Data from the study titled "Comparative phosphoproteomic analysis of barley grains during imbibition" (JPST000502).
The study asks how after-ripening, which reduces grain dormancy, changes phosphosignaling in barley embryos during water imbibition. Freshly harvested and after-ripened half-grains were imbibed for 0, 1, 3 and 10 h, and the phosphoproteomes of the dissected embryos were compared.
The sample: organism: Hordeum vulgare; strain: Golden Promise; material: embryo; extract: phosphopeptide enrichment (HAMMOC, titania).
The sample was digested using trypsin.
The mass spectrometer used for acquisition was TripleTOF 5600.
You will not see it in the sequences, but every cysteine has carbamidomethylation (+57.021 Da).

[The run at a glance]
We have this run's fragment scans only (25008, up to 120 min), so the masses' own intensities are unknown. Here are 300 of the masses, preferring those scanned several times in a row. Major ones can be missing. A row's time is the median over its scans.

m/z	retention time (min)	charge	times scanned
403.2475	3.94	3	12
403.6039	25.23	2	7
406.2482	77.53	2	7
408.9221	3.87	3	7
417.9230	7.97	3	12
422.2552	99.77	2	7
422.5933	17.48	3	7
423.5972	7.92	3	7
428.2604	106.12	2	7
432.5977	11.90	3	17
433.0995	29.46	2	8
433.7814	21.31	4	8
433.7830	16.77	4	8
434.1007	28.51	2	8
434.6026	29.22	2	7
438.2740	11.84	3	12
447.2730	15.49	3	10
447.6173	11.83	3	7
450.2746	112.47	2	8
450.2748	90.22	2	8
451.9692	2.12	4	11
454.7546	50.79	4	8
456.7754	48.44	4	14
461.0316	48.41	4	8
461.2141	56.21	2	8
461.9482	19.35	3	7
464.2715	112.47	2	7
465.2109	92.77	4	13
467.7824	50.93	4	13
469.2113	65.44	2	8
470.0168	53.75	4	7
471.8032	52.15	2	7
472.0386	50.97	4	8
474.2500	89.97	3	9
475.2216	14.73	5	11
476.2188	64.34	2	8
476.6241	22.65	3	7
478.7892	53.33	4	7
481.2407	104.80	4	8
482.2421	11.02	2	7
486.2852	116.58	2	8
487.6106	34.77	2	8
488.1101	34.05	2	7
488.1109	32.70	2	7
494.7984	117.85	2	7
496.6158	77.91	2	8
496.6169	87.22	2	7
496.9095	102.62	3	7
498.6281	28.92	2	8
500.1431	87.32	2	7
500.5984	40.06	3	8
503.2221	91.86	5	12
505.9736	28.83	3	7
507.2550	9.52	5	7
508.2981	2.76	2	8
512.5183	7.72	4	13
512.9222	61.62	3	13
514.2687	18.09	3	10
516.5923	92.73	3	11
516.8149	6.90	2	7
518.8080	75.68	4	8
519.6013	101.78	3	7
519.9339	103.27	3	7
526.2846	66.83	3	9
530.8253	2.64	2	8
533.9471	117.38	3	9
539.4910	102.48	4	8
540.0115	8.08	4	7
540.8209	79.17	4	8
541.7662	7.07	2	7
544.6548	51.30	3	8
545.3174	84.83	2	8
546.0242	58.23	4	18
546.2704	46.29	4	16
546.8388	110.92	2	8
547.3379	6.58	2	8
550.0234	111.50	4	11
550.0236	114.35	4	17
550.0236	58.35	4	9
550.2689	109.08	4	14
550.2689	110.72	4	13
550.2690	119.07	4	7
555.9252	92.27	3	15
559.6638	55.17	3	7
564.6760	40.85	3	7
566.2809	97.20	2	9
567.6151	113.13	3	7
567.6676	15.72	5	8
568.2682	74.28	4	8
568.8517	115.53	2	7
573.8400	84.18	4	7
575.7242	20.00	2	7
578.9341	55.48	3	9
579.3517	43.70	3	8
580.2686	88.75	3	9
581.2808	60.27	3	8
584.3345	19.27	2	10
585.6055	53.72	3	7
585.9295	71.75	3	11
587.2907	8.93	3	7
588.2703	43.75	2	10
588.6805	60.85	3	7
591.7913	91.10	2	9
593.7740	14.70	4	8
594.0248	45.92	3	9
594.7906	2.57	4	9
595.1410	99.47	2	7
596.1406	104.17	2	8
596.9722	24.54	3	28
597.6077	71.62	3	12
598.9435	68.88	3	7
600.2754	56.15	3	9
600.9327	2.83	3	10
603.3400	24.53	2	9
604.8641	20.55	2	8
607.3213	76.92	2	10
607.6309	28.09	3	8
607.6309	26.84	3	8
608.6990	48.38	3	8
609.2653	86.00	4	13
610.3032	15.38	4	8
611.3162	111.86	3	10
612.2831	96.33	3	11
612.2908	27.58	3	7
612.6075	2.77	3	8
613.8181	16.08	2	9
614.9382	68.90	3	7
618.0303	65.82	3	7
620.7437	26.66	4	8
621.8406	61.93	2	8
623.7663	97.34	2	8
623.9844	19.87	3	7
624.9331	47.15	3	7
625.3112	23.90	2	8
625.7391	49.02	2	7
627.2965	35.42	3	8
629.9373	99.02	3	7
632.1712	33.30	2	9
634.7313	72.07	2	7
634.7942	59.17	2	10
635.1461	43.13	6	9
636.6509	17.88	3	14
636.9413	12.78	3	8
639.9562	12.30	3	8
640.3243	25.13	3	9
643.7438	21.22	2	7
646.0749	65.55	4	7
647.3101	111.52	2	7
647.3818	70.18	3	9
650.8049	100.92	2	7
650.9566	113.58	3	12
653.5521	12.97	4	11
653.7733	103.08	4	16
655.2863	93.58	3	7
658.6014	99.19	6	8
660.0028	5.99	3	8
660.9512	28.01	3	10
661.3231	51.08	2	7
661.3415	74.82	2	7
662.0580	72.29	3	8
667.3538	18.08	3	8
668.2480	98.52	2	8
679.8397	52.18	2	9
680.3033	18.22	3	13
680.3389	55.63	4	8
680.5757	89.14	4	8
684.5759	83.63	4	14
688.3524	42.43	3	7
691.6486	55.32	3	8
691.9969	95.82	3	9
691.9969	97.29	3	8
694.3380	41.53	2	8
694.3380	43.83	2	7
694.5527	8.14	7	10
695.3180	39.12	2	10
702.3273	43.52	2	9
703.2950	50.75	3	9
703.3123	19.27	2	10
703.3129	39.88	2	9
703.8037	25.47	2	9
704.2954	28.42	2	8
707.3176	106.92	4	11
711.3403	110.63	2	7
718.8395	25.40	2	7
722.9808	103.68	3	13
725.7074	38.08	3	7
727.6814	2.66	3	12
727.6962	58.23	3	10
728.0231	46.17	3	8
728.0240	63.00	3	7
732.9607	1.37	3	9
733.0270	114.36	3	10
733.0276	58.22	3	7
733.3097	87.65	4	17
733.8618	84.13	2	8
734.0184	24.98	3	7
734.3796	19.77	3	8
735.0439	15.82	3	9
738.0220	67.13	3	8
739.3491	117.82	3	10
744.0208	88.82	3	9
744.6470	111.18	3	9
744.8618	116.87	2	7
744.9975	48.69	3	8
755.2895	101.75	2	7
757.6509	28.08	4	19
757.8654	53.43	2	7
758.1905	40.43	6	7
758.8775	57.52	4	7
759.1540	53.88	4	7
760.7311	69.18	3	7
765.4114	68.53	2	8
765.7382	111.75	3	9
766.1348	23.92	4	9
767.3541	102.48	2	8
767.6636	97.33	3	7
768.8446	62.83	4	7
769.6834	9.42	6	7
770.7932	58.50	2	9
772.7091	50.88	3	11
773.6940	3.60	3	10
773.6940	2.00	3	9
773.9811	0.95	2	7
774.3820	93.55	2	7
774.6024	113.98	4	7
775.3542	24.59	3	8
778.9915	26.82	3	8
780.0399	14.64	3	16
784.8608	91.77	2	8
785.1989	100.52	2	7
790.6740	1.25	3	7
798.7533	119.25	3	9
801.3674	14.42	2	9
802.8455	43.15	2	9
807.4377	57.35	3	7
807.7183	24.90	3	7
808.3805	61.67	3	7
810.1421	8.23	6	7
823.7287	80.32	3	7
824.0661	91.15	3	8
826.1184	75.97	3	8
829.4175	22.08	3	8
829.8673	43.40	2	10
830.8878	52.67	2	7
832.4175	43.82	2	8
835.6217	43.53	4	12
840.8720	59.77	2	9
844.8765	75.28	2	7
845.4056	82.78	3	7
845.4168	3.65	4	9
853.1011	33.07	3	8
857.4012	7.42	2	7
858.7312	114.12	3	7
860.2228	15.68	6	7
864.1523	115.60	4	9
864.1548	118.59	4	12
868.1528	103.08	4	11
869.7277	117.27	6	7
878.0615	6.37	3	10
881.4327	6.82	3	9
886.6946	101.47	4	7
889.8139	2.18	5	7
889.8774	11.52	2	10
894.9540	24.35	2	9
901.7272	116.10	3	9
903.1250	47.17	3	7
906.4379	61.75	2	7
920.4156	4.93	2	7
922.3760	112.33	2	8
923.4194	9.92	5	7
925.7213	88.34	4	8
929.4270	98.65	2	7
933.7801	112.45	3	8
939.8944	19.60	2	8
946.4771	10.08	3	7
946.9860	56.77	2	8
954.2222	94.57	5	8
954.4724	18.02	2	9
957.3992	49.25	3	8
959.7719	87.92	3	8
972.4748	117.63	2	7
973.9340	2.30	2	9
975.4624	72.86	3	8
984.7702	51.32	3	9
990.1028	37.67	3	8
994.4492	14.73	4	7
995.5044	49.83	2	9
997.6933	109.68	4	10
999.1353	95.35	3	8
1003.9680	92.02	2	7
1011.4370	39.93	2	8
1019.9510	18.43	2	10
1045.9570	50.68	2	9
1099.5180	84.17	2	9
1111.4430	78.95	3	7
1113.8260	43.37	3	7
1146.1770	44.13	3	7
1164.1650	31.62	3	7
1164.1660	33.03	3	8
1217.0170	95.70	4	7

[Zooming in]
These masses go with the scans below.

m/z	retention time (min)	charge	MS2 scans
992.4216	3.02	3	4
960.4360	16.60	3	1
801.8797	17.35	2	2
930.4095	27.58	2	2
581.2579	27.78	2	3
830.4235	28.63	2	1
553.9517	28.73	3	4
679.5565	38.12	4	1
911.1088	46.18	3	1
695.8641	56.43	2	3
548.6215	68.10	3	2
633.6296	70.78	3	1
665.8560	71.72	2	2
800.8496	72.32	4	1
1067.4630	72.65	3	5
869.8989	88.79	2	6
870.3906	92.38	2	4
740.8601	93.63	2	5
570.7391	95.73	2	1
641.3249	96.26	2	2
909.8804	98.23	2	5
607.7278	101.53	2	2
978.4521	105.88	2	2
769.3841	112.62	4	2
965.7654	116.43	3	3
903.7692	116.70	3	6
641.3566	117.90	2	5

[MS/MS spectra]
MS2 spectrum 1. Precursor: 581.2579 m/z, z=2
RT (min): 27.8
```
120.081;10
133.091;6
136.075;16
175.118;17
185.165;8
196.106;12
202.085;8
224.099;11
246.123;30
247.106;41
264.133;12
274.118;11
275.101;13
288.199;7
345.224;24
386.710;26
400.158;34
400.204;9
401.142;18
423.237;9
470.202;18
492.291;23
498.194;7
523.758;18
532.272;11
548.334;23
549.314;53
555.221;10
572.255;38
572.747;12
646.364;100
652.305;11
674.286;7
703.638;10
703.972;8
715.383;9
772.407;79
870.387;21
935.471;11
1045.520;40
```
Labelled peaks: 120.081: imm(F), 136.075: imm(Y), 175.118: y1, 264.133: a2, 274.118: b2-H2O, 275.101: b2-NH3, 288.199: y2, 345.224: y3, 386.710: y8-H3PO4++, 492.291: y4, 532.272: parent-H3PO4++, 549.314: y5, 572.255: parent-H2O++, 572.747: parent-NH3++, 646.364: y6, 715.383: y7-H3PO4, 772.407: y8-H3PO4, 870.387: y8, 935.471: y9-H3PO4
Match: QYGS(+79.97)PGFGLR
Estimated confidence: confident

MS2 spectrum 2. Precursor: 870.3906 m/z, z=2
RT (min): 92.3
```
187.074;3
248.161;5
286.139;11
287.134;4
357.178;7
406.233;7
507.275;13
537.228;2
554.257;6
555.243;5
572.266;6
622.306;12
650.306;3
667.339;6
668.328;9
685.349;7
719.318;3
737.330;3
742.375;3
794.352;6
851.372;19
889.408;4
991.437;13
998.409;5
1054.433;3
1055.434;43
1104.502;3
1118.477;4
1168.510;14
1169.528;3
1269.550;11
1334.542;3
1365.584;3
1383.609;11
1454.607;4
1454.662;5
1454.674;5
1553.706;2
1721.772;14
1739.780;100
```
Labelled peaks: 187.074: b2, 248.161: y2, 286.139: b3, 287.134: ANT internal, 357.178: b4, 406.233: y4, 507.275: y5, 554.257: b6-H2O, 555.243: b6-NH3, 572.266: b6, 622.306: y6, 667.339: b7-H2O, 668.328: b7-NH3, 685.349: b7, 719.318: y7-H2O, 737.330: y7, 742.375: b8, 794.352: y8, 851.372: y9, 889.408: b9, 991.437: y11-CH4SO, 998.409: y10, 1055.434: y11, 1118.477: b12, 1168.510: y12, 1269.550: y13, 1334.542: b14, 1365.584: y14-H2O, 1383.609: y14, 1454.662: y15, 1553.706: y16, 1739.780: parent
Match: DAVANTLGM(+15.99)GGDN(+0.98)TSATK
Estimated confidence: confident

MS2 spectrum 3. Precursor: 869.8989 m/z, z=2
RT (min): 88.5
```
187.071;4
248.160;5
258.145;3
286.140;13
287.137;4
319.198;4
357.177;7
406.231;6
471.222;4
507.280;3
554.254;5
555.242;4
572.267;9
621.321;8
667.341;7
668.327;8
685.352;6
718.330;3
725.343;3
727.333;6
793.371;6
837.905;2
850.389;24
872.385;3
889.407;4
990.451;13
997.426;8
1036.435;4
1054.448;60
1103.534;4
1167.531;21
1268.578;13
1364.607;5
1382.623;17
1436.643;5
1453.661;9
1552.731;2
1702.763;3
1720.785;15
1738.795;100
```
Relative to scan 2, this peptide measures about 0.98 Da lighter. Recurring here: that scan's b3, b4, b6, b7, b9, y2, y4 and y5. Moved by the same mass: scan 2's y6 to 621.321, y8 to 793.371, y9 to 850.389, y10 to 997.426, y11 to 1054.448.
Labelled peaks: 187.071: b2, 248.160: y2, 258.145: a3, 286.140: b3, 287.137: ANT internal, 319.198: y3, 357.177: b4, 406.231: y4, 471.222: b5, 507.280: y5, 554.254: b6-H2O, 555.242: b6-NH3, 572.267: b6, 621.321: y6, 667.341: b7-H2O, 668.327: b7-NH3, 685.352: b7, 718.330: y7-H2O, 725.343: b8-NH3, 727.333: y15++, 793.371: y8, 837.905: parent-CH4SO++, 850.389: y9, 872.385: b9-NH3, 889.407: b9, 990.451: y11-CH4SO, 997.426: y10, 1036.435: y11-H2O, 1054.448: y11, 1103.534: y12-CH4SO, 1167.531: y12, 1268.578: y13, 1364.607: y14-H2O, 1382.623: y14, 1436.643: y15-NH3, 1453.661: y15, 1552.731: y16, 1738.795: parent
Match: DAVANTLGM(+15.99)GGDNTSATK
Estimated confidence: fairly confident
Close rivals: DAVANTLGM(+15.99)GGDNTSTAK [doubtful]
More than one peptide fits the precursor and some of the fragments.

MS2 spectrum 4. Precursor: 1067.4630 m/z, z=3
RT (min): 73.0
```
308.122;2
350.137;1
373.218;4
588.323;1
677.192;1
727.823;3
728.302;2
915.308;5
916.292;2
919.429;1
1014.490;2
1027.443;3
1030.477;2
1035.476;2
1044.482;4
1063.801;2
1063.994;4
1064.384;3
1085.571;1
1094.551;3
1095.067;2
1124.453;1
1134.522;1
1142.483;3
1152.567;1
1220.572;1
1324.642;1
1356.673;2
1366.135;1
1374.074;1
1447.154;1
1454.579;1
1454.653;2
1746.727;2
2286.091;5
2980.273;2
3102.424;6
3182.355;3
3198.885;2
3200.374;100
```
Labelled peaks: 308.122: b3, 350.137: SFD internal, 373.218: y3, 727.823: y13++, 728.302: y6, 915.308: b8, 1044.482: y10-H3PO4, 1094.551: y21-H3PO4++, 1124.453: y10-H2O, 1134.522: y21-H2O++, 1142.483: y10, 1356.673: y13-H3PO4, 1447.154: y26++, 1454.579: b27-NH3++, 1454.653: y13, 1746.727: b16, 2286.091: y21, 2980.273: y27, 3200.374: parent
Match: GYSFDDDDPFGTGPFKPSKPSTETSS(+79.97)PTR
Estimated confidence: tentative
Close rivals: GYSFDDDDPFGTGPFKPSKPSTETS(+79.97)SPTR [doubtful]; GYSFDDDDPFGTGPFKPSKPSTET(+79.97)SSPTR [doubtful]
Positional isomers that this scan does not fully resolve.

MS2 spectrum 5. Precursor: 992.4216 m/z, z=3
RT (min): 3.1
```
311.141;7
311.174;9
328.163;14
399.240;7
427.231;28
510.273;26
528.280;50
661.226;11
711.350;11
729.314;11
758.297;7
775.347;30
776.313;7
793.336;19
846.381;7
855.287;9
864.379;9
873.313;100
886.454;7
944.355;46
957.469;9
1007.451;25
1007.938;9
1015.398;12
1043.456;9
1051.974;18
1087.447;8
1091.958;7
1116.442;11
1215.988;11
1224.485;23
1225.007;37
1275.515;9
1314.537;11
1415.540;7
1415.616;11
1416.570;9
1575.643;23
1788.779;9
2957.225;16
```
Labelled peaks: 311.141: b3-NH3, 328.163: b3, 427.231: b4, 510.273: b5-H2O, 528.280: b5, 661.226: y5, 775.347: y7-H3PO4, 846.381: y8-H3PO4, 873.313: y7, 886.454: b9, 944.355: y8, 957.469: b10, 1015.398: y9, 1116.442: y10, 1215.988: y25-NH3++, 1224.485: y25++, 1788.779: b19
Match: AQQVTPGFGAGGNAQDDSSATAAPDS(+79.97)M(+15.99)TAR
Estimated confidence: tentative
Close rivals: AQQVTPGFGAGGNAQDDSSATAAPDSM(+15.99)T(+79.97)AR [doubtful]
Positional isomers that this scan does not fully resolve.

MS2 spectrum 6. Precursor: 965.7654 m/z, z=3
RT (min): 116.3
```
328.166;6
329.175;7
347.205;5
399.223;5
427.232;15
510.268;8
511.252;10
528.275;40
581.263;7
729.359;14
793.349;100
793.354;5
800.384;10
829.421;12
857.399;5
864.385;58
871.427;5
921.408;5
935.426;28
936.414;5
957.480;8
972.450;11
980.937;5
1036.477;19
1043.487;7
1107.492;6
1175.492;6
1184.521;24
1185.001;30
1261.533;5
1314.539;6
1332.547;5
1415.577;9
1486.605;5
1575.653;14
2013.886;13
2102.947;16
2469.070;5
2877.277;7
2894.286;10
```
Labelled peaks: 328.166: b3, 347.205: y3, 427.232: b4, 510.268: b5-H2O, 511.252: b5-NH3, 528.275: b5, 581.263: y5, 793.349: y7, 829.421: b8, 864.385: y8, 871.427: y9-CH4SO, 935.426: y9, 957.480: b10, 1036.477: y10, 1107.492: y11, 1175.492: y25-H2O++, 1184.521: y25++, 2013.886: b22-H2O, 2102.947: b23, 2469.070: y26
Match: AQQVTPGFGAGGNAQDDSSATAAPDSM(+15.99)TAR
Estimated confidence: fairly confident

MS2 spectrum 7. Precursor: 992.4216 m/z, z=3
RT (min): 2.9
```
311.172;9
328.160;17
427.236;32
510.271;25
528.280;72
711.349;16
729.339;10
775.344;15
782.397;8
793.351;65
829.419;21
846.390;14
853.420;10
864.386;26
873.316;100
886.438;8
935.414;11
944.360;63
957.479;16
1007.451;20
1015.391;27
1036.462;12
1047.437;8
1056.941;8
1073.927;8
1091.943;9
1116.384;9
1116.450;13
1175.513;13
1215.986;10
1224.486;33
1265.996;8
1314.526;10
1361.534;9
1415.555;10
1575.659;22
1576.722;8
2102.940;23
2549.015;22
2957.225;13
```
Against scan 6, the neutral mass is about 79.97 Da heavier. Recurring here: that scan's b3, b4, b5, b8, b10 and b23. Moved by the same mass, divided by the ion's charge: scan 6's y7 to 873.316, y8 to 944.360, y9 to 1015.391, y10 to 1116.450, y25++ to 1224.486.
Labelled peaks: 328.160: b3, 427.236: b4, 510.271: b5-H2O, 528.280: b5, 775.344: y7-H3PO4, 829.419: b8, 846.390: y8-H3PO4, 873.316: y7, 886.438: b9, 944.360: y8, 957.479: b10, 1015.391: y9, 1073.927: y22++, 1116.450: y10, 1175.513: y25-H3PO4++, 1215.986: y25-NH3++, 1224.486: y25++, 1265.996: y26-H2O++, 1361.534: y13, 2102.940: b23, 2549.015: y26
Match: AQQVTPGFGAGGNAQDDSSATAAPDS(+79.97)M(+15.99)TAR
Estimated confidence: tentative
Close rivals: AQQVTPGFGAGGNAQDDSSATAAPDSM(+15.99)T(+79.97)AR [doubtful]
Positional isomers that this scan does not fully resolve.

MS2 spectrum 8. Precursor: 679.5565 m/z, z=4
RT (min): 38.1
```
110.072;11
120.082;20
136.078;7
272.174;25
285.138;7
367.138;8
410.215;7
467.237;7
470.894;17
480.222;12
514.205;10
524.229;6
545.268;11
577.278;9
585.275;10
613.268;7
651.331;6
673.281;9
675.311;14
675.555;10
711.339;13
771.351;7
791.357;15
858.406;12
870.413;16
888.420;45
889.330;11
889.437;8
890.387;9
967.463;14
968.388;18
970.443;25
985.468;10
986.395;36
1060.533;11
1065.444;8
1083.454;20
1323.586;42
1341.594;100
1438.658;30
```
Labelled peaks: 110.072: imm(H), 120.082: imm(F), 272.174: y2, 285.138: HF internal, 367.138: NDH internal, 480.222: b13+++, 514.205: b4, 577.278: b16+++, 585.275: a5, 613.268: b5, 673.281: y5, 675.311: parent-NH3++++, 771.351: b7, 791.357: y7-H3PO4, 888.420: y8-H3PO4, 889.330: y7, 968.388: y8-H2O, 970.443: b9, 985.468: y9-H3PO4, 986.395: y8, 1065.444: y9-H2O, 1083.454: y9, 1323.586: b12-H2O, 1341.594: b12, 1438.658: b13
Match: FNDHVSAQAHFSPPPPPSEFSS(+79.97)PR
Estimated confidence: leaning
Close rivals: FNDHVSAQAHFSPPPPPSEFS(+79.97)SPR [doubtful]
Positional isomers that this scan does not fully resolve.

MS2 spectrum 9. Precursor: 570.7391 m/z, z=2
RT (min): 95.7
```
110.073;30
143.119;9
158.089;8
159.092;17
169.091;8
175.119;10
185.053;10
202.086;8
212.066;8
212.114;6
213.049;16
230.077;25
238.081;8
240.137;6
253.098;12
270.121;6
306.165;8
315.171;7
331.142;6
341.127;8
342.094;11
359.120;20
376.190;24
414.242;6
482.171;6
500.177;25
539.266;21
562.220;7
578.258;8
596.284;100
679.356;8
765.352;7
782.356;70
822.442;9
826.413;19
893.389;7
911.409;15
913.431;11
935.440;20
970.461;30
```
Labelled peaks: 158.089: y1-NH3, 159.092: imm(W), 175.119: y1, 202.086: a2, 212.066: b2-H2O, 213.049: b2-NH3, 230.077: b2, 342.094: b3-NH3, 359.120: b3, 376.190: y3, 539.266: y4, 562.220: parent-NH3++, 578.258: y5-H2O, 596.284: y5, 782.356: y6, 893.389: y7-H2O, 911.409: y7
Match: DNEWGYSNR
Estimated confidence: confident

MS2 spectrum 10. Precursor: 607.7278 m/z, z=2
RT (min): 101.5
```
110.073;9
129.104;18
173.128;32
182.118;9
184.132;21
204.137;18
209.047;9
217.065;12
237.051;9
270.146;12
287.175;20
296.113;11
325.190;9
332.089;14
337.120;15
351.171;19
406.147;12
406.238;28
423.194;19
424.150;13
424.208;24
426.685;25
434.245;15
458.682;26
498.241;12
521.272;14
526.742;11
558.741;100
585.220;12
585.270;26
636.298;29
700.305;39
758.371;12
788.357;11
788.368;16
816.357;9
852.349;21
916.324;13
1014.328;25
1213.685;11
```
Labelled peaks: 129.104: y1-H2O, 173.128: a2, 204.137: y2, 270.146: b3-H3PO4, 287.175: y3-CH4SO, 351.171: y3, 434.245: y4-CH4SO, 458.682: y8-H3PO4++, 498.241: y4, 521.272: y5-CH4SO, 558.741: parent-H3PO4++, 585.270: y5, 636.298: y6-CH4SO, 700.305: y6, 1014.328: y8
Match: SLS(+79.97)M(+15.99)DSFM(+15.99)GK
Estimated confidence: confident

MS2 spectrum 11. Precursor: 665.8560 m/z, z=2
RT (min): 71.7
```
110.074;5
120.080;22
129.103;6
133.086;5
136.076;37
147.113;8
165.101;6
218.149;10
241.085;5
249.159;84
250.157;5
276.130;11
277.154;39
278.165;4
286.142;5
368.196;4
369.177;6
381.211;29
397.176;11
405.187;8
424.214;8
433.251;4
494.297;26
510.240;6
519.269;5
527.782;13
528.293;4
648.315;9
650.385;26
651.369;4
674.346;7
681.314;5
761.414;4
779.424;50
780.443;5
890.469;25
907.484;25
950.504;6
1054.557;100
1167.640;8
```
Labelled peaks: 120.080: imm(F), 129.103: y1-H2O, 136.076: imm(Y), 147.113: y1, 218.149: y2, 249.159: a2, 277.154: b2, 381.211: y3, 494.297: y4, 519.269: y9-NH3++, 527.782: y9++, 650.385: y6, 681.314: b5, 761.414: y7-H2O, 779.424: y7, 890.469: y8-NH3, 907.484: y8, 950.504: b8, 1054.557: y9, 1167.640: y10
Match: YLFQEGVLYAK
Estimated confidence: confident

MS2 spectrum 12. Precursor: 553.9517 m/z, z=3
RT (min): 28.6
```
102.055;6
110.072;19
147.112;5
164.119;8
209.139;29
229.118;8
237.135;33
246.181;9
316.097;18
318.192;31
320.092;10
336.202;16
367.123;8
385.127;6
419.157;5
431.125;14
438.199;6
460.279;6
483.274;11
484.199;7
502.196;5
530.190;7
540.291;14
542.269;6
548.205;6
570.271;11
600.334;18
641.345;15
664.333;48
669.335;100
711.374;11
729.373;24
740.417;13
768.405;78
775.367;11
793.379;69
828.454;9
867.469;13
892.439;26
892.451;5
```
Labelled peaks: 102.055: imm(E), 110.072: imm(H), 147.112: y1, 209.139: a2, 229.118: EV internal, 237.135: b2, 246.181: y2, 318.192: b3-H2O, 320.092: GM(+15.99)D internal, 336.202: b3, 419.157: GM(+15.99)DV internal, 460.279: y4, 483.274: b4, 540.291: b5, 600.334: y6-CH4SO, 641.345: a6, 664.333: y6, 669.335: b6, 729.373: y7-CH4SO, 768.405: b7, 775.367: y7-H2O, 793.379: y7, 867.469: b8, 892.439: y8
Match: HVVFGEVVEGM(+15.99)DVVK
Estimated confidence: confident

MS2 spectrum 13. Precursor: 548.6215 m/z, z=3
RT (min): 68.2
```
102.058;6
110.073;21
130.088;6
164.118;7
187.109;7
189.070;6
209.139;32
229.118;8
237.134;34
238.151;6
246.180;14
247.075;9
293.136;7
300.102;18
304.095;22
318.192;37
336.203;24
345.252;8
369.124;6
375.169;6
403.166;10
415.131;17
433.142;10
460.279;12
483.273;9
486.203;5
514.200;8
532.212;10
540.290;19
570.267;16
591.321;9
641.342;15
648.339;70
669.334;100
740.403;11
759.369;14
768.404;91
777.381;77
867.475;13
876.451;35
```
Against scan 12, this peptide measures about 15.99 Da lighter. The peaks in common include that scan's b3, b4, b5, b6, b7, b8, y2 and y4. Moved by the same mass: that scan's y6 to 648.339, y7 to 777.381, y8 to 876.451.
Labelled peaks: 110.073: imm(H), 130.088: y1-NH3, 189.070: GM internal, 209.139: a2, 229.118: EV internal, 237.134: b2, 246.180: y2, 247.075: MD internal, 304.095: GMD internal, 318.192: b3-H2O, 336.203: b3, 345.252: y3, 403.166: GMDV internal, 433.142: EGMD internal, 460.279: y4, 483.273: b4, 540.290: b5, 591.321: y5, 641.342: a6, 648.339: y6, 669.334: b6, 759.369: y7-H2O, 768.404: b7, 777.381: y7, 867.475: b8, 876.451: y8
Match: HVVFGEVVEGMDVVK
Estimated confidence: confident

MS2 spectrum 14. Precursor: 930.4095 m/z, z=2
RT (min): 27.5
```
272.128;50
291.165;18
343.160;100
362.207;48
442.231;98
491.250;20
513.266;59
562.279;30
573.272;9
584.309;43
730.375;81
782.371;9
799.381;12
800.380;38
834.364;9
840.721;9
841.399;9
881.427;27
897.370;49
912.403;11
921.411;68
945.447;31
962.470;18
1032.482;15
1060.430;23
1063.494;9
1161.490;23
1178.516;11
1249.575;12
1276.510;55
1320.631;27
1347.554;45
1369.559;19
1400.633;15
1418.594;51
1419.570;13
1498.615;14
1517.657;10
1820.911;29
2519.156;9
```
Labelled peaks: 272.128: b3, 291.165: y3, 343.160: b4, 362.207: y4, 442.231: b5, 491.250: y5, 513.266: b6, 562.279: y6, 584.309: b7, 730.375: y8, 782.371: b9-H2O, 799.381: y9-H3PO4, 800.380: b9, 881.427: parent-H3PO4++, 897.370: y9, 921.411: parent-H2O++, 945.447: b10-H2O, 962.470: y10-H3PO4, 1032.482: b11-H3PO4, 1060.430: y10, 1063.494: y11-H3PO4, 1161.490: y11, 1178.516: y12-H3PO4, 1249.575: y13-H3PO4, 1276.510: y12, 1320.631: y14-H3PO4, 1347.554: y13, 1369.559: b14, 1400.633: b15-H3PO4, 1418.594: y14, 1498.615: b15, 1517.657: y15
Match: (+42.01)-SAAAVAADTYS(+79.97)PAAEAGSK
Estimated confidence: confident

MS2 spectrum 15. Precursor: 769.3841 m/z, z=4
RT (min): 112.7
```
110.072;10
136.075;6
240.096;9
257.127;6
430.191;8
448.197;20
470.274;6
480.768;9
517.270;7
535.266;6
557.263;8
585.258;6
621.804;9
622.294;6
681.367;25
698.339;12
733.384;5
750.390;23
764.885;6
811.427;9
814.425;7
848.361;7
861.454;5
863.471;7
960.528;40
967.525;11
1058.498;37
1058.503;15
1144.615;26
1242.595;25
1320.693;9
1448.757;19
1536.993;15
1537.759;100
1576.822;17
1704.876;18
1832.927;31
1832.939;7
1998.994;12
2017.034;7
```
Labelled peaks: 110.072: imm(H), 136.075: imm(Y), 257.127: QQ internal, 430.191: b3-H2O, 448.197: b3, 470.274: y4, 480.768: y9-H3PO4++, 535.266: PNSHV internal, 557.263: a4, 585.258: b4, 621.804: y11++, 681.367: y6, 698.339: b5, 750.390: y7-H3PO4, 764.885: parent-H2O++++, 811.427: b6, 848.361: y7, 863.471: y8-H3PO4, 960.528: y9-H3PO4, 967.525: b7, 1058.503: y9, 1144.615: y11-H3PO4, 1242.595: y11, 1320.693: b10, 1448.757: b11, 1537.759: parent++, 1576.822: b12, 1704.876: b13, 1832.927: b14, 1998.994: b16-H2O, 2017.034: b16
Match: YFHHLLRPQQQQQQPSPLS(+79.97)PNSHVK
Estimated confidence: confident

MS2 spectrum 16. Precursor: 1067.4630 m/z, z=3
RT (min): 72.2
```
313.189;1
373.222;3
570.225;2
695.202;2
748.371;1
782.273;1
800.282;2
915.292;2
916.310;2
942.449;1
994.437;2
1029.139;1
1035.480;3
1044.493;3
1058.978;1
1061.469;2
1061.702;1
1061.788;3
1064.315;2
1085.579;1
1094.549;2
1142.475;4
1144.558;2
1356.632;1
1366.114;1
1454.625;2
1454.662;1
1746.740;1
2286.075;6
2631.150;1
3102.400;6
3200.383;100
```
Labelled peaks: 313.189: KPS internal, 373.222: y3, 570.225: b5, 782.273: b7-H2O, 800.282: b7, 915.292: b8, 942.449: y17++, 1044.493: y10-H3PO4, 1061.469: parent-H2O+++, 1061.788: parent-NH3+++, 1094.549: y21-H3PO4++, 1142.475: y10, 1454.625: b27-NH3++, 1454.662: y13, 1746.740: b16, 2286.075: y21, 2631.150: y24, 3200.383: parent
Match: GYSFDDDDPFGTGPFKPSKPSTETSS(+79.97)PTR
Estimated confidence: tentative
Close rivals: GYSFDDDDPFGTGPFKPSKPSTETS(+79.97)SPTR [doubtful]; GYSFDDDDPFGTGPFKPSKPS(+79.97)TETSSPTR [doubtful]; GYSFDDDDPFGTGPFKPSKPSTET(+79.97)SSPTR [doubtful]
Positional isomers that this scan does not fully resolve.

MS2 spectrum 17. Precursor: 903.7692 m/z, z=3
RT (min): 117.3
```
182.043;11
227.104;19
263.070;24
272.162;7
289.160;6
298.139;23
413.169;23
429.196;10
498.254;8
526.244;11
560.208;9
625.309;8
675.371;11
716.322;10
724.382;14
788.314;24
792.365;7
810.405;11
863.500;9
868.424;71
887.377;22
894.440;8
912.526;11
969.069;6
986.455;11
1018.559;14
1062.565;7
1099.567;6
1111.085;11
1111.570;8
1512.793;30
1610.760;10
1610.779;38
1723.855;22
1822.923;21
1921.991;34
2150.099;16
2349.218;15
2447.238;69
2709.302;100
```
Labelled peaks: 227.104: PE internal, 263.070: b2, 289.160: y2, 298.139: PEA internal, 413.169: PEAD internal, 429.196: EADI internal, 560.208: b5, 675.371: y5-H3PO4, 788.314: b7, 887.377: b8, 986.455: b9, 1111.085: y20++, 1111.570: b21-H2O++, 1512.793: y14-H3PO4, 1610.760: y14, 1723.855: y15, 1822.923: y16, 1921.991: y17, 2150.099: y19, 2447.238: y22, 2709.302: parent
Match: DM(+15.99)PEADIVVLPAGSPVTLDFRT(+79.97)NR
Estimated confidence: tentative
Close rivals: DM(+15.99)PEADIVVLPAGS(+79.97)PVTLDFRTNR [doubtful]; DM(+15.99)PEADIVVLPAGSPVT(+79.97)LDFRTNR [doubtful]
Positional isomers that this scan does not fully resolve.

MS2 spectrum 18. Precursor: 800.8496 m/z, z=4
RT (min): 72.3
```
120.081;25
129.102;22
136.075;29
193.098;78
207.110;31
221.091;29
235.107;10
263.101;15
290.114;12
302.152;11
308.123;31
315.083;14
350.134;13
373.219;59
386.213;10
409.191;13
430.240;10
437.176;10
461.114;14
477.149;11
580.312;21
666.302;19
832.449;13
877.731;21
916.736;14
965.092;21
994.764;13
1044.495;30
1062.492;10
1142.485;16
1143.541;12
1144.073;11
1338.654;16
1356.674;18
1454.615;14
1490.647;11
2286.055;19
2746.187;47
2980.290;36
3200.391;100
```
Labelled peaks: 120.081: imm(F), 136.075: imm(Y), 193.098: a2, 221.091: b2, 235.107: SF internal, 263.101: FD internal, 290.114: b3-H2O, 302.152: PFG internal, 308.123: b3, 350.134: SFD internal, 373.219: y3, 437.176: b4-H2O, 461.114: DDDD internal, 877.731: y24+++, 965.092: y26+++, 1044.495: y10-H3PO4, 1142.485: y10, 1143.541: y21++, 1356.674: y13-H3PO4, 1490.647: y27++, 2286.055: y21, 2746.187: y25, 2980.290: y27, 3200.391: parent
Match: GYSFDDDDPFGTGPFKPSKPSTETSS(+79.97)PTR
Estimated confidence: tentative
Close rivals: GYSFDDDDPFGTGPFKPSKPSTETS(+79.97)SPTR [doubtful]; GYSFDDDDPFGTGPFKPSKPSTET(+79.97)SSPTR [doubtful]; GYSFDDDDPFGTGPFKPSKPST(+79.97)ETSSPTR [doubtful]
Positional isomers that this scan does not fully resolve.

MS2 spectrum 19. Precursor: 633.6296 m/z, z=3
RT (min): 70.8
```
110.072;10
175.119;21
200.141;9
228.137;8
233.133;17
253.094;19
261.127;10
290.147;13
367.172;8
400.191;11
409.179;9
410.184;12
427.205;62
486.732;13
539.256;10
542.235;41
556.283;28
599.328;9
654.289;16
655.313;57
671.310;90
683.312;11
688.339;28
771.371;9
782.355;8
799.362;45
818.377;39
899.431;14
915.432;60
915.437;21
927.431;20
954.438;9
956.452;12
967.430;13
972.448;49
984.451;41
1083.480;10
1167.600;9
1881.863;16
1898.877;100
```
Labelled peaks: 110.072: imm(H), 175.119: y1, 200.141: a2, 228.137: b2, 253.094: DH internal, 290.147: y2, 400.191: b7++, 410.184: y3-NH3, 427.205: y3, 486.732: y8++, 539.256: b5-NH3, 542.235: y4, 556.283: b5, 654.289: b6-NH3, 655.313: y5, 671.310: b6, 771.371: a7, 782.355: b7-NH3, 799.362: b7, 818.377: y6, 899.431: a8, 915.432: y7, 927.431: b8, 954.438: y8-H2O, 956.452: a9, 967.430: b9-NH3, 972.448: y8, 984.451: b9, 1083.480: y9-NH3, 1898.877: parent
Match: NLRGDDQQGPYLDHDR
Estimated confidence: confident

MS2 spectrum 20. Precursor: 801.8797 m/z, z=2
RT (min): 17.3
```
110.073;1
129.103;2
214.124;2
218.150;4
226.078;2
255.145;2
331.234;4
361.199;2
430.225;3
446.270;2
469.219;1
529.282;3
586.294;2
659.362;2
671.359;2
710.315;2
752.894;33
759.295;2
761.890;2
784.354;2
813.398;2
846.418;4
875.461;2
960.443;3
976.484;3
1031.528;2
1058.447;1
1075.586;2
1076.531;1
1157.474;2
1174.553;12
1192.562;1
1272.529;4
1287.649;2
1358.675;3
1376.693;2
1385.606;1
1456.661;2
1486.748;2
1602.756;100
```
Labelled peaks: 129.103: y1-H2O, 218.150: y2, 331.234: y3, 361.199: b3, 430.225: b4-H3PO4, 529.282: b5-H3PO4, 659.362: y6, 710.315: b6-H2O, 752.894: parent-H3PO4++, 846.418: b8-H3PO4, 875.461: y8, 960.443: b9-H3PO4, 976.484: y9, 1058.447: b9, 1174.553: b11-H3PO4, 1272.529: b11, 1287.649: b12-H3PO4, 1358.675: b13-H3PO4, 1385.606: b12, 1456.661: b13, 1602.756: parent
Match: GRFS(+79.97)VTSENVDLAK
Estimated confidence: confident

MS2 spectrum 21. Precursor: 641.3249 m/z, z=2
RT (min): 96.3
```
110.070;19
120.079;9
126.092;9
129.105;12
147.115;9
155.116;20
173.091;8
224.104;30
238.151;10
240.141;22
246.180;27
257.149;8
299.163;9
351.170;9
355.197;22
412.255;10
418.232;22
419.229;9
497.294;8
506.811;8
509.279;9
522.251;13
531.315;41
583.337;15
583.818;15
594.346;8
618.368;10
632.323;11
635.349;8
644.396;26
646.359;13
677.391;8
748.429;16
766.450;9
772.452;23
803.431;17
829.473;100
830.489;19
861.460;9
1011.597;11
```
Labelled peaks: 147.115: y1, 173.091: b2, 246.180: y2, 355.197: b4-H3PO4, 412.255: IGQI internal, 418.232: y4, 531.315: y5, 632.323: parent-H2O++, 644.396: y6, 766.450: b8-H3PO4, 772.452: y7, 829.473: y8
Match: ATS(+79.97)IGQILGDVK
Estimated confidence: fairly confident
Close rivals: AT(+79.97)SIGQILGDVK [doubtful]
Positional isomers that this scan does not fully resolve.

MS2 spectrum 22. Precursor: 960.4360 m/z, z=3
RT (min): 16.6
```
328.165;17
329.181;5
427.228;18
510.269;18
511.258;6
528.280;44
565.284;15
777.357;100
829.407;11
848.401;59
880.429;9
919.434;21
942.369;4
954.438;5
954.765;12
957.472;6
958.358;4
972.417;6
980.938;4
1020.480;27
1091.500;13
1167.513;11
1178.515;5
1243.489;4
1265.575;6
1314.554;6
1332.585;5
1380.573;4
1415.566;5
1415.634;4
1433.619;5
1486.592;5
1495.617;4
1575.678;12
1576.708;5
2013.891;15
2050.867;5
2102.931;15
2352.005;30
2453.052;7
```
Compared with scan 6, the neutral mass is about 15.99 Da lighter. Shared peaks include scan 6's b3, b4, b5, b8, b10 and b23. Shifted by that mass: scan 6's y5 to 565.284, y7 to 777.357, y8 to 848.401, y9 to 919.434, y10 to 1020.480.
Labelled peaks: 328.165: b3, 329.181: QVT internal, 427.228: b4, 510.269: b5-H2O, 511.258: b5-NH3, 528.280: b5, 565.284: y5, 777.357: y7, 829.407: b8, 848.401: y8, 919.434: y9, 954.438: parent-H2O+++, 954.765: parent-NH3+++, 957.472: b10, 1020.480: y10, 1091.500: y11, 1167.513: y25-H2O++, 1265.575: y13, 1495.617: y15, 2013.891: b22-H2O, 2050.867: y22, 2102.931: b23, 2352.005: y25, 2453.052: y26
Match: AQQVTPGFGAGGNAQDDSSATAAPDSMTAR
Estimated confidence: fairly confident

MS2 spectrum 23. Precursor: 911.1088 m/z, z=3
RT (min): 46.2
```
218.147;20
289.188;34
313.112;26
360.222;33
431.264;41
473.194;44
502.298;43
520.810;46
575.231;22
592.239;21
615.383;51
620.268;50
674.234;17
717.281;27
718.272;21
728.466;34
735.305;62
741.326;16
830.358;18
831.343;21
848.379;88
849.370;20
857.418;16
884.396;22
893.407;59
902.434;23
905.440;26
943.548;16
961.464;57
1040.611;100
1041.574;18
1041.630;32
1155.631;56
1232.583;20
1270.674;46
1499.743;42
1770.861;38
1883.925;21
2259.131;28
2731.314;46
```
Labelled peaks: 218.147: y2, 289.188: y3, 360.222: y4, 431.264: y5, 473.194: b4, 502.298: y6, 520.810: y11++, 615.383: y7, 620.268: b5, 717.281: b6-H2O, 718.272: b6-NH3, 728.466: y8, 735.305: b6, 830.358: b7-H2O, 831.343: b7-NH3, 848.379: b7, 857.418: y17++, 905.440: parent-NH3+++, 943.548: y10, 961.464: b8, 1040.611: y11, 1155.631: y12, 1232.583: b11, 1270.674: y13, 1499.743: y15, 1770.861: y18, 1883.925: y19, 2259.131: y22, 2731.314: parent
Match: (+42.01)-TSNQFDLLGDVDNDDPSQLLAAAAAK
Estimated confidence: confident

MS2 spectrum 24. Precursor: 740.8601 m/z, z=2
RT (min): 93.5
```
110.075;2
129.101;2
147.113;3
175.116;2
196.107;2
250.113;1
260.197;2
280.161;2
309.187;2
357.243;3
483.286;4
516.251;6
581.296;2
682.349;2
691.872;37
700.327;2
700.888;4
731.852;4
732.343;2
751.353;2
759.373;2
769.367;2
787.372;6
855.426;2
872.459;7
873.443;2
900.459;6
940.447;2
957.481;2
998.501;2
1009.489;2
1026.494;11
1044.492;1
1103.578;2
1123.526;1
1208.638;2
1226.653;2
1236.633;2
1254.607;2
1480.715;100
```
Labelled peaks: 129.101: y1-H2O, 147.113: y1, 260.197: y2, 357.243: y3, 483.286: y5-H3PO4, 516.251: b6, 691.872: parent-H3PO4++, 700.327: b8, 731.852: parent-H2O++, 732.343: parent-NH3++, 759.373: a9, 769.367: b9-H2O, 787.372: b9, 872.459: a10, 900.459: b10, 940.447: b11-NH3, 957.481: b11, 1026.494: b12-H3PO4, 1226.653: y14-H3PO4, 1236.633: b14-H3PO4, 1480.715: parent
Match: RGSSAGPSSLGS(+79.97)PLK
Estimated confidence: confident

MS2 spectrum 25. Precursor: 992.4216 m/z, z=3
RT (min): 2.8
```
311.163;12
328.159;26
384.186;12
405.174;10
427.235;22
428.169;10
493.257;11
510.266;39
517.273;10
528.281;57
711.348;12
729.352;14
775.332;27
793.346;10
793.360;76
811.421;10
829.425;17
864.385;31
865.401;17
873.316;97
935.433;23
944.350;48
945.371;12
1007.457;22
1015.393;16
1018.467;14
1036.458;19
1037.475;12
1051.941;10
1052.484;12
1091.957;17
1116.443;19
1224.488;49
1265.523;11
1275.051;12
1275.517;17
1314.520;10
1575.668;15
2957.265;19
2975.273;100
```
Labelled peaks: 328.159: b3, 427.235: b4, 510.266: b5-H2O, 517.273: y5-CH4SO, 528.281: b5, 729.352: y7-CH4SO, 775.332: y7-H2O, 793.346: y7, 811.421: b8-H2O, 829.425: b8, 864.385: y8, 935.433: y9, 944.350: y18-NH3++, 1018.467: y10-H3PO4, 1116.443: y10, 1224.488: y25++, 2975.273: parent
Match: AQQVTPGFGAGGNAQDDSSAT(+79.97)AAPDSM(+15.99)TAR
Estimated confidence: doubtful
Close rivals: AQQVTPGFGAGGNAQDDSSATAAPDS(+79.97)M(+15.99)TAR [doubtful]; AQQVTPGFGAGGNAQDDSSATAAPDSM(+15.99)T(+79.97)AR [doubtful]
Positional isomers that this scan does not fully resolve.

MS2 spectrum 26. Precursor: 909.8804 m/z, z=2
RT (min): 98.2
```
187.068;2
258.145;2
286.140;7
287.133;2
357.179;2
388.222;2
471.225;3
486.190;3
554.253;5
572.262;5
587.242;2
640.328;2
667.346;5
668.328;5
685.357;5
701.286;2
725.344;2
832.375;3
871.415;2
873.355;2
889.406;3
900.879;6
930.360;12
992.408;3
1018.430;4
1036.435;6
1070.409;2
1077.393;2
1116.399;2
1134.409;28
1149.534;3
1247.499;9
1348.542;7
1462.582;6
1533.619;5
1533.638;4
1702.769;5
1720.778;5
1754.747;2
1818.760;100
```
Labelled peaks: 187.068: b2, 258.145: a3, 286.140: b3, 287.133: ANT internal, 357.179: b4, 388.222: y4-H3PO4, 471.225: b5, 486.190: y4, 554.253: b6-H2O, 572.262: b6, 587.242: y5, 667.346: b7-H2O, 668.328: b7-NH3, 685.357: b7, 701.286: y6, 725.344: b8-NH3, 832.375: y9-H3PO4, 871.415: b9-H2O, 889.406: b9, 900.879: parent-H2O++, 930.360: y9, 1036.435: y11-H3PO4, 1070.409: y11-CH4SO, 1077.393: y10, 1116.399: y11-H2O, 1134.409: y11, 1149.534: y12-H3PO4, 1247.499: y12, 1348.542: y13, 1462.582: y14, 1533.619: y15, 1818.760: parent
Match: DAVANTLGM(+15.99)GGDNTS(+79.97)ATK
Estimated confidence: tentative
Close rivals: DAVANTLGM(+15.99)GGDNTSAT(+79.97)K [tentative]
Positional isomers that this scan does not fully resolve.

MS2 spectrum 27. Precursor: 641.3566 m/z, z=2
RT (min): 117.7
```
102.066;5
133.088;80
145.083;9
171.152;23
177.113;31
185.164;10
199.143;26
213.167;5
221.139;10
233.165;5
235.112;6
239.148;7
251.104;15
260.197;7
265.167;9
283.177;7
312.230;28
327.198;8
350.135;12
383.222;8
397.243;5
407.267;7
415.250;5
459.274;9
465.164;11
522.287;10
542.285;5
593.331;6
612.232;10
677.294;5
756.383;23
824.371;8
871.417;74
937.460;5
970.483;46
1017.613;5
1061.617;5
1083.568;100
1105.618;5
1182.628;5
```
Labelled peaks: 171.152: a2, 199.143: b2, 260.197: y2, 312.230: b3, 350.135: DYA internal, 407.267: y3, 522.287: y4, 542.285: y9++, 593.331: y5, 756.383: y6, 871.417: y7, 970.483: y8, 1083.568: y9, 1182.628: y10
Match: VVLVDYADFLK
Estimated confidence: confident

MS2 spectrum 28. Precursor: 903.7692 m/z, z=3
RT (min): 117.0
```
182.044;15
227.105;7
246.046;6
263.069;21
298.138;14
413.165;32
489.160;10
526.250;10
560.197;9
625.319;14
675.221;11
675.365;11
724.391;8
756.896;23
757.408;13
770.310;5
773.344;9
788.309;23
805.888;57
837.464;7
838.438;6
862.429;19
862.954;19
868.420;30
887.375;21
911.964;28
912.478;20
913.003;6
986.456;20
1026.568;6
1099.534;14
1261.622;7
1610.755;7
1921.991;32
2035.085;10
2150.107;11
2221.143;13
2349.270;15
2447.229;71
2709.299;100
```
Labelled peaks: 263.069: b2, 298.138: PEA internal, 413.165: PEAD internal, 489.160: b4, 526.250: PEADI internal, 560.197: b5, 625.319: PEADIV internal, 675.221: b6, 675.365: y5-H3PO4, 756.896: y14-H3PO4++, 770.310: b7-H2O, 773.344: y5, 788.309: b7, 805.888: y14++, 862.429: y15++, 887.375: b8, 911.964: y16++, 986.456: b9, 1026.568: y19-H3PO4++, 1099.534: b10, 1610.755: y14, 1921.991: y17, 2035.085: y18, 2150.107: y19, 2221.143: y20, 2349.270: y22-H3PO4, 2447.229: y22, 2709.299: parent
Match: DM(+15.99)PEADIVVLPAGSPVTLDFRT(+79.97)NR
Estimated confidence: fairly confident

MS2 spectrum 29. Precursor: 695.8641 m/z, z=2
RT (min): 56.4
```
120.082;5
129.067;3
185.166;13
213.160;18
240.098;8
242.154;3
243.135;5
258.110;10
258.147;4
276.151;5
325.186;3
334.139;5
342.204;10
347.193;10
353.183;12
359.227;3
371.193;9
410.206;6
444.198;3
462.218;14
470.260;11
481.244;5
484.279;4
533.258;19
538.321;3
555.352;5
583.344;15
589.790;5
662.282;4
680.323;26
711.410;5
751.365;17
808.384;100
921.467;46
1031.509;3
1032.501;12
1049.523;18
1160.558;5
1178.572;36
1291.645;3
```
Labelled peaks: 120.082: imm(F), 129.067: GA internal, 185.166: a2, 213.160: b2, 240.098: EQ-H2O internal, 243.135: LE internal, 258.110: EQ internal, 258.147: y2-H2O, 276.151: y2, 334.139: FAD internal, 342.204: b3, 347.193: y3, 353.183: LEQ-H2O internal, 371.193: LEQ internal, 462.218: y4, 470.260: b4, 484.279: LEQL internal, 533.258: y5, 555.352: a5, 583.344: b5, 589.790: y11++, 680.323: y6, 711.410: b7, 751.365: y7, 808.384: y8, 921.467: y9, 1031.509: y10-H2O, 1032.501: y10-NH3, 1049.523: y10, 1160.558: y11-H2O, 1178.572: y11, 1291.645: y12
Match: VLEQLGAFADAEK
Estimated confidence: confident

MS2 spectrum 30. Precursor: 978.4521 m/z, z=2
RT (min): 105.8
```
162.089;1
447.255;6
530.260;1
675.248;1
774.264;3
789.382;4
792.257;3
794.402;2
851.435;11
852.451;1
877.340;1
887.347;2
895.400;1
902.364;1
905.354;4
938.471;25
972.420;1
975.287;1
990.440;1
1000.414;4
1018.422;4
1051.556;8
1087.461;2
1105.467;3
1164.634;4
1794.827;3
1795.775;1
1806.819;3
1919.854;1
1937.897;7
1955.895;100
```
Labelled peaks: no ion series assigned
Match: not identified

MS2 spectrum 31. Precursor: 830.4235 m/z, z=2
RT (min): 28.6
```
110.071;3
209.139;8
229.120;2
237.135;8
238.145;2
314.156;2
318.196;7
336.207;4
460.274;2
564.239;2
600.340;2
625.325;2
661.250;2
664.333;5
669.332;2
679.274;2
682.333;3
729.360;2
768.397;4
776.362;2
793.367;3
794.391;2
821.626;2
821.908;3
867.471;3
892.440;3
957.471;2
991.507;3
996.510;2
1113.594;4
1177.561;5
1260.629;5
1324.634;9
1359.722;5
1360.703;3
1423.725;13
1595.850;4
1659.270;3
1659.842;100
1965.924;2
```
The same neutral mass as scan 12, in a different charge state and at about the same time. Shared peaks include scan 12's b3, b6, b7, b8, y4, y6, y7 and y8.
Labelled peaks: 110.071: imm(H), 209.139: a2, 237.135: b2, 318.196: b3-H2O, 336.207: b3, 460.274: y4, 664.333: y6, 669.332: b6, 768.397: b7, 776.362: y7-NH3, 793.367: y7, 821.908: parent-NH3++, 867.471: b8, 892.440: y8, 991.507: y9, 996.510: b9, 1177.561: y11, 1324.634: y12, 1423.725: y13, 1659.842: parent
Match: HVVFGEVVEGM(+15.99)DVVK
Estimated confidence: confident

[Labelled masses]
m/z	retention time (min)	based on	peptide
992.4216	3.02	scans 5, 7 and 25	AQQVTPGFGAGGNAQDDSSATAAPDS(+79.97)M(+15.99)TAR (site uncertain)
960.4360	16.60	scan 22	AQQVTPGFGAGGNAQDDSSATAAPDSMTAR
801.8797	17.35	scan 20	GRFS(+79.97)VTSENVDLAK
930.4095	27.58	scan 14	(+42.01)-SAAAVAADTYS(+79.97)PAAEAGSK
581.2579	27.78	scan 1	QYGS(+79.97)PGFGLR
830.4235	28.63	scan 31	HVVFGEVVEGM(+15.99)DVVK
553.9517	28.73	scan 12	HVVFGEVVEGM(+15.99)DVVK
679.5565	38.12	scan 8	FNDHVSAQAHFSPPPPPSEFSS(+79.97)PR (site uncertain)
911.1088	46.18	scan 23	(+42.01)-TSNQFDLLGDVDNDDPSQLLAAAAAK
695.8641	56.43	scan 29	VLEQLGAFADAEK
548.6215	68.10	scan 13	HVVFGEVVEGMDVVK
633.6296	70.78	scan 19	NLRGDDQQGPYLDHDR
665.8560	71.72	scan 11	YLFQEGVLYAK
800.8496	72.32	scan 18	GYSFDDDDPFGTGPFKPSKPSTETSS(+79.97)PTR (only a guess)
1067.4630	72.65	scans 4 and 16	GYSFDDDDPFGTGPFKPSKPSTETSS(+79.97)PTR (site uncertain)
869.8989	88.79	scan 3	DAVANTLGM(+15.99)GGDNTSATK
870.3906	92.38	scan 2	DAVANTLGM(+15.99)GGDN(+0.98)TSATK
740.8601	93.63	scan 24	RGSSAGPSSLGS(+79.97)PLK
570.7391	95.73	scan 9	DNEWGYSNR
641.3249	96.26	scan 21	ATS(+79.97)IGQILGDVK (site uncertain)
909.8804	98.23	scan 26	DAVANTLGM(+15.99)GGDNTS(+79.97)ATK (site uncertain)
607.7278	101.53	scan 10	SLS(+79.97)M(+15.99)DSFM(+15.99)GK
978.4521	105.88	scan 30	unknown
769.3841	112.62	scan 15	YFHHLLRPQQQQQQPSPLS(+79.97)PNSHVK
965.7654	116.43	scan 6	AQQVTPGFGAGGNAQDDSSATAAPDSM(+15.99)TAR
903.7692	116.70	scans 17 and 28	DM(+15.99)PEADIVVLPAGSPVTLDFRT(+79.97)NR
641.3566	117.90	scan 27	VVLVDYADFLK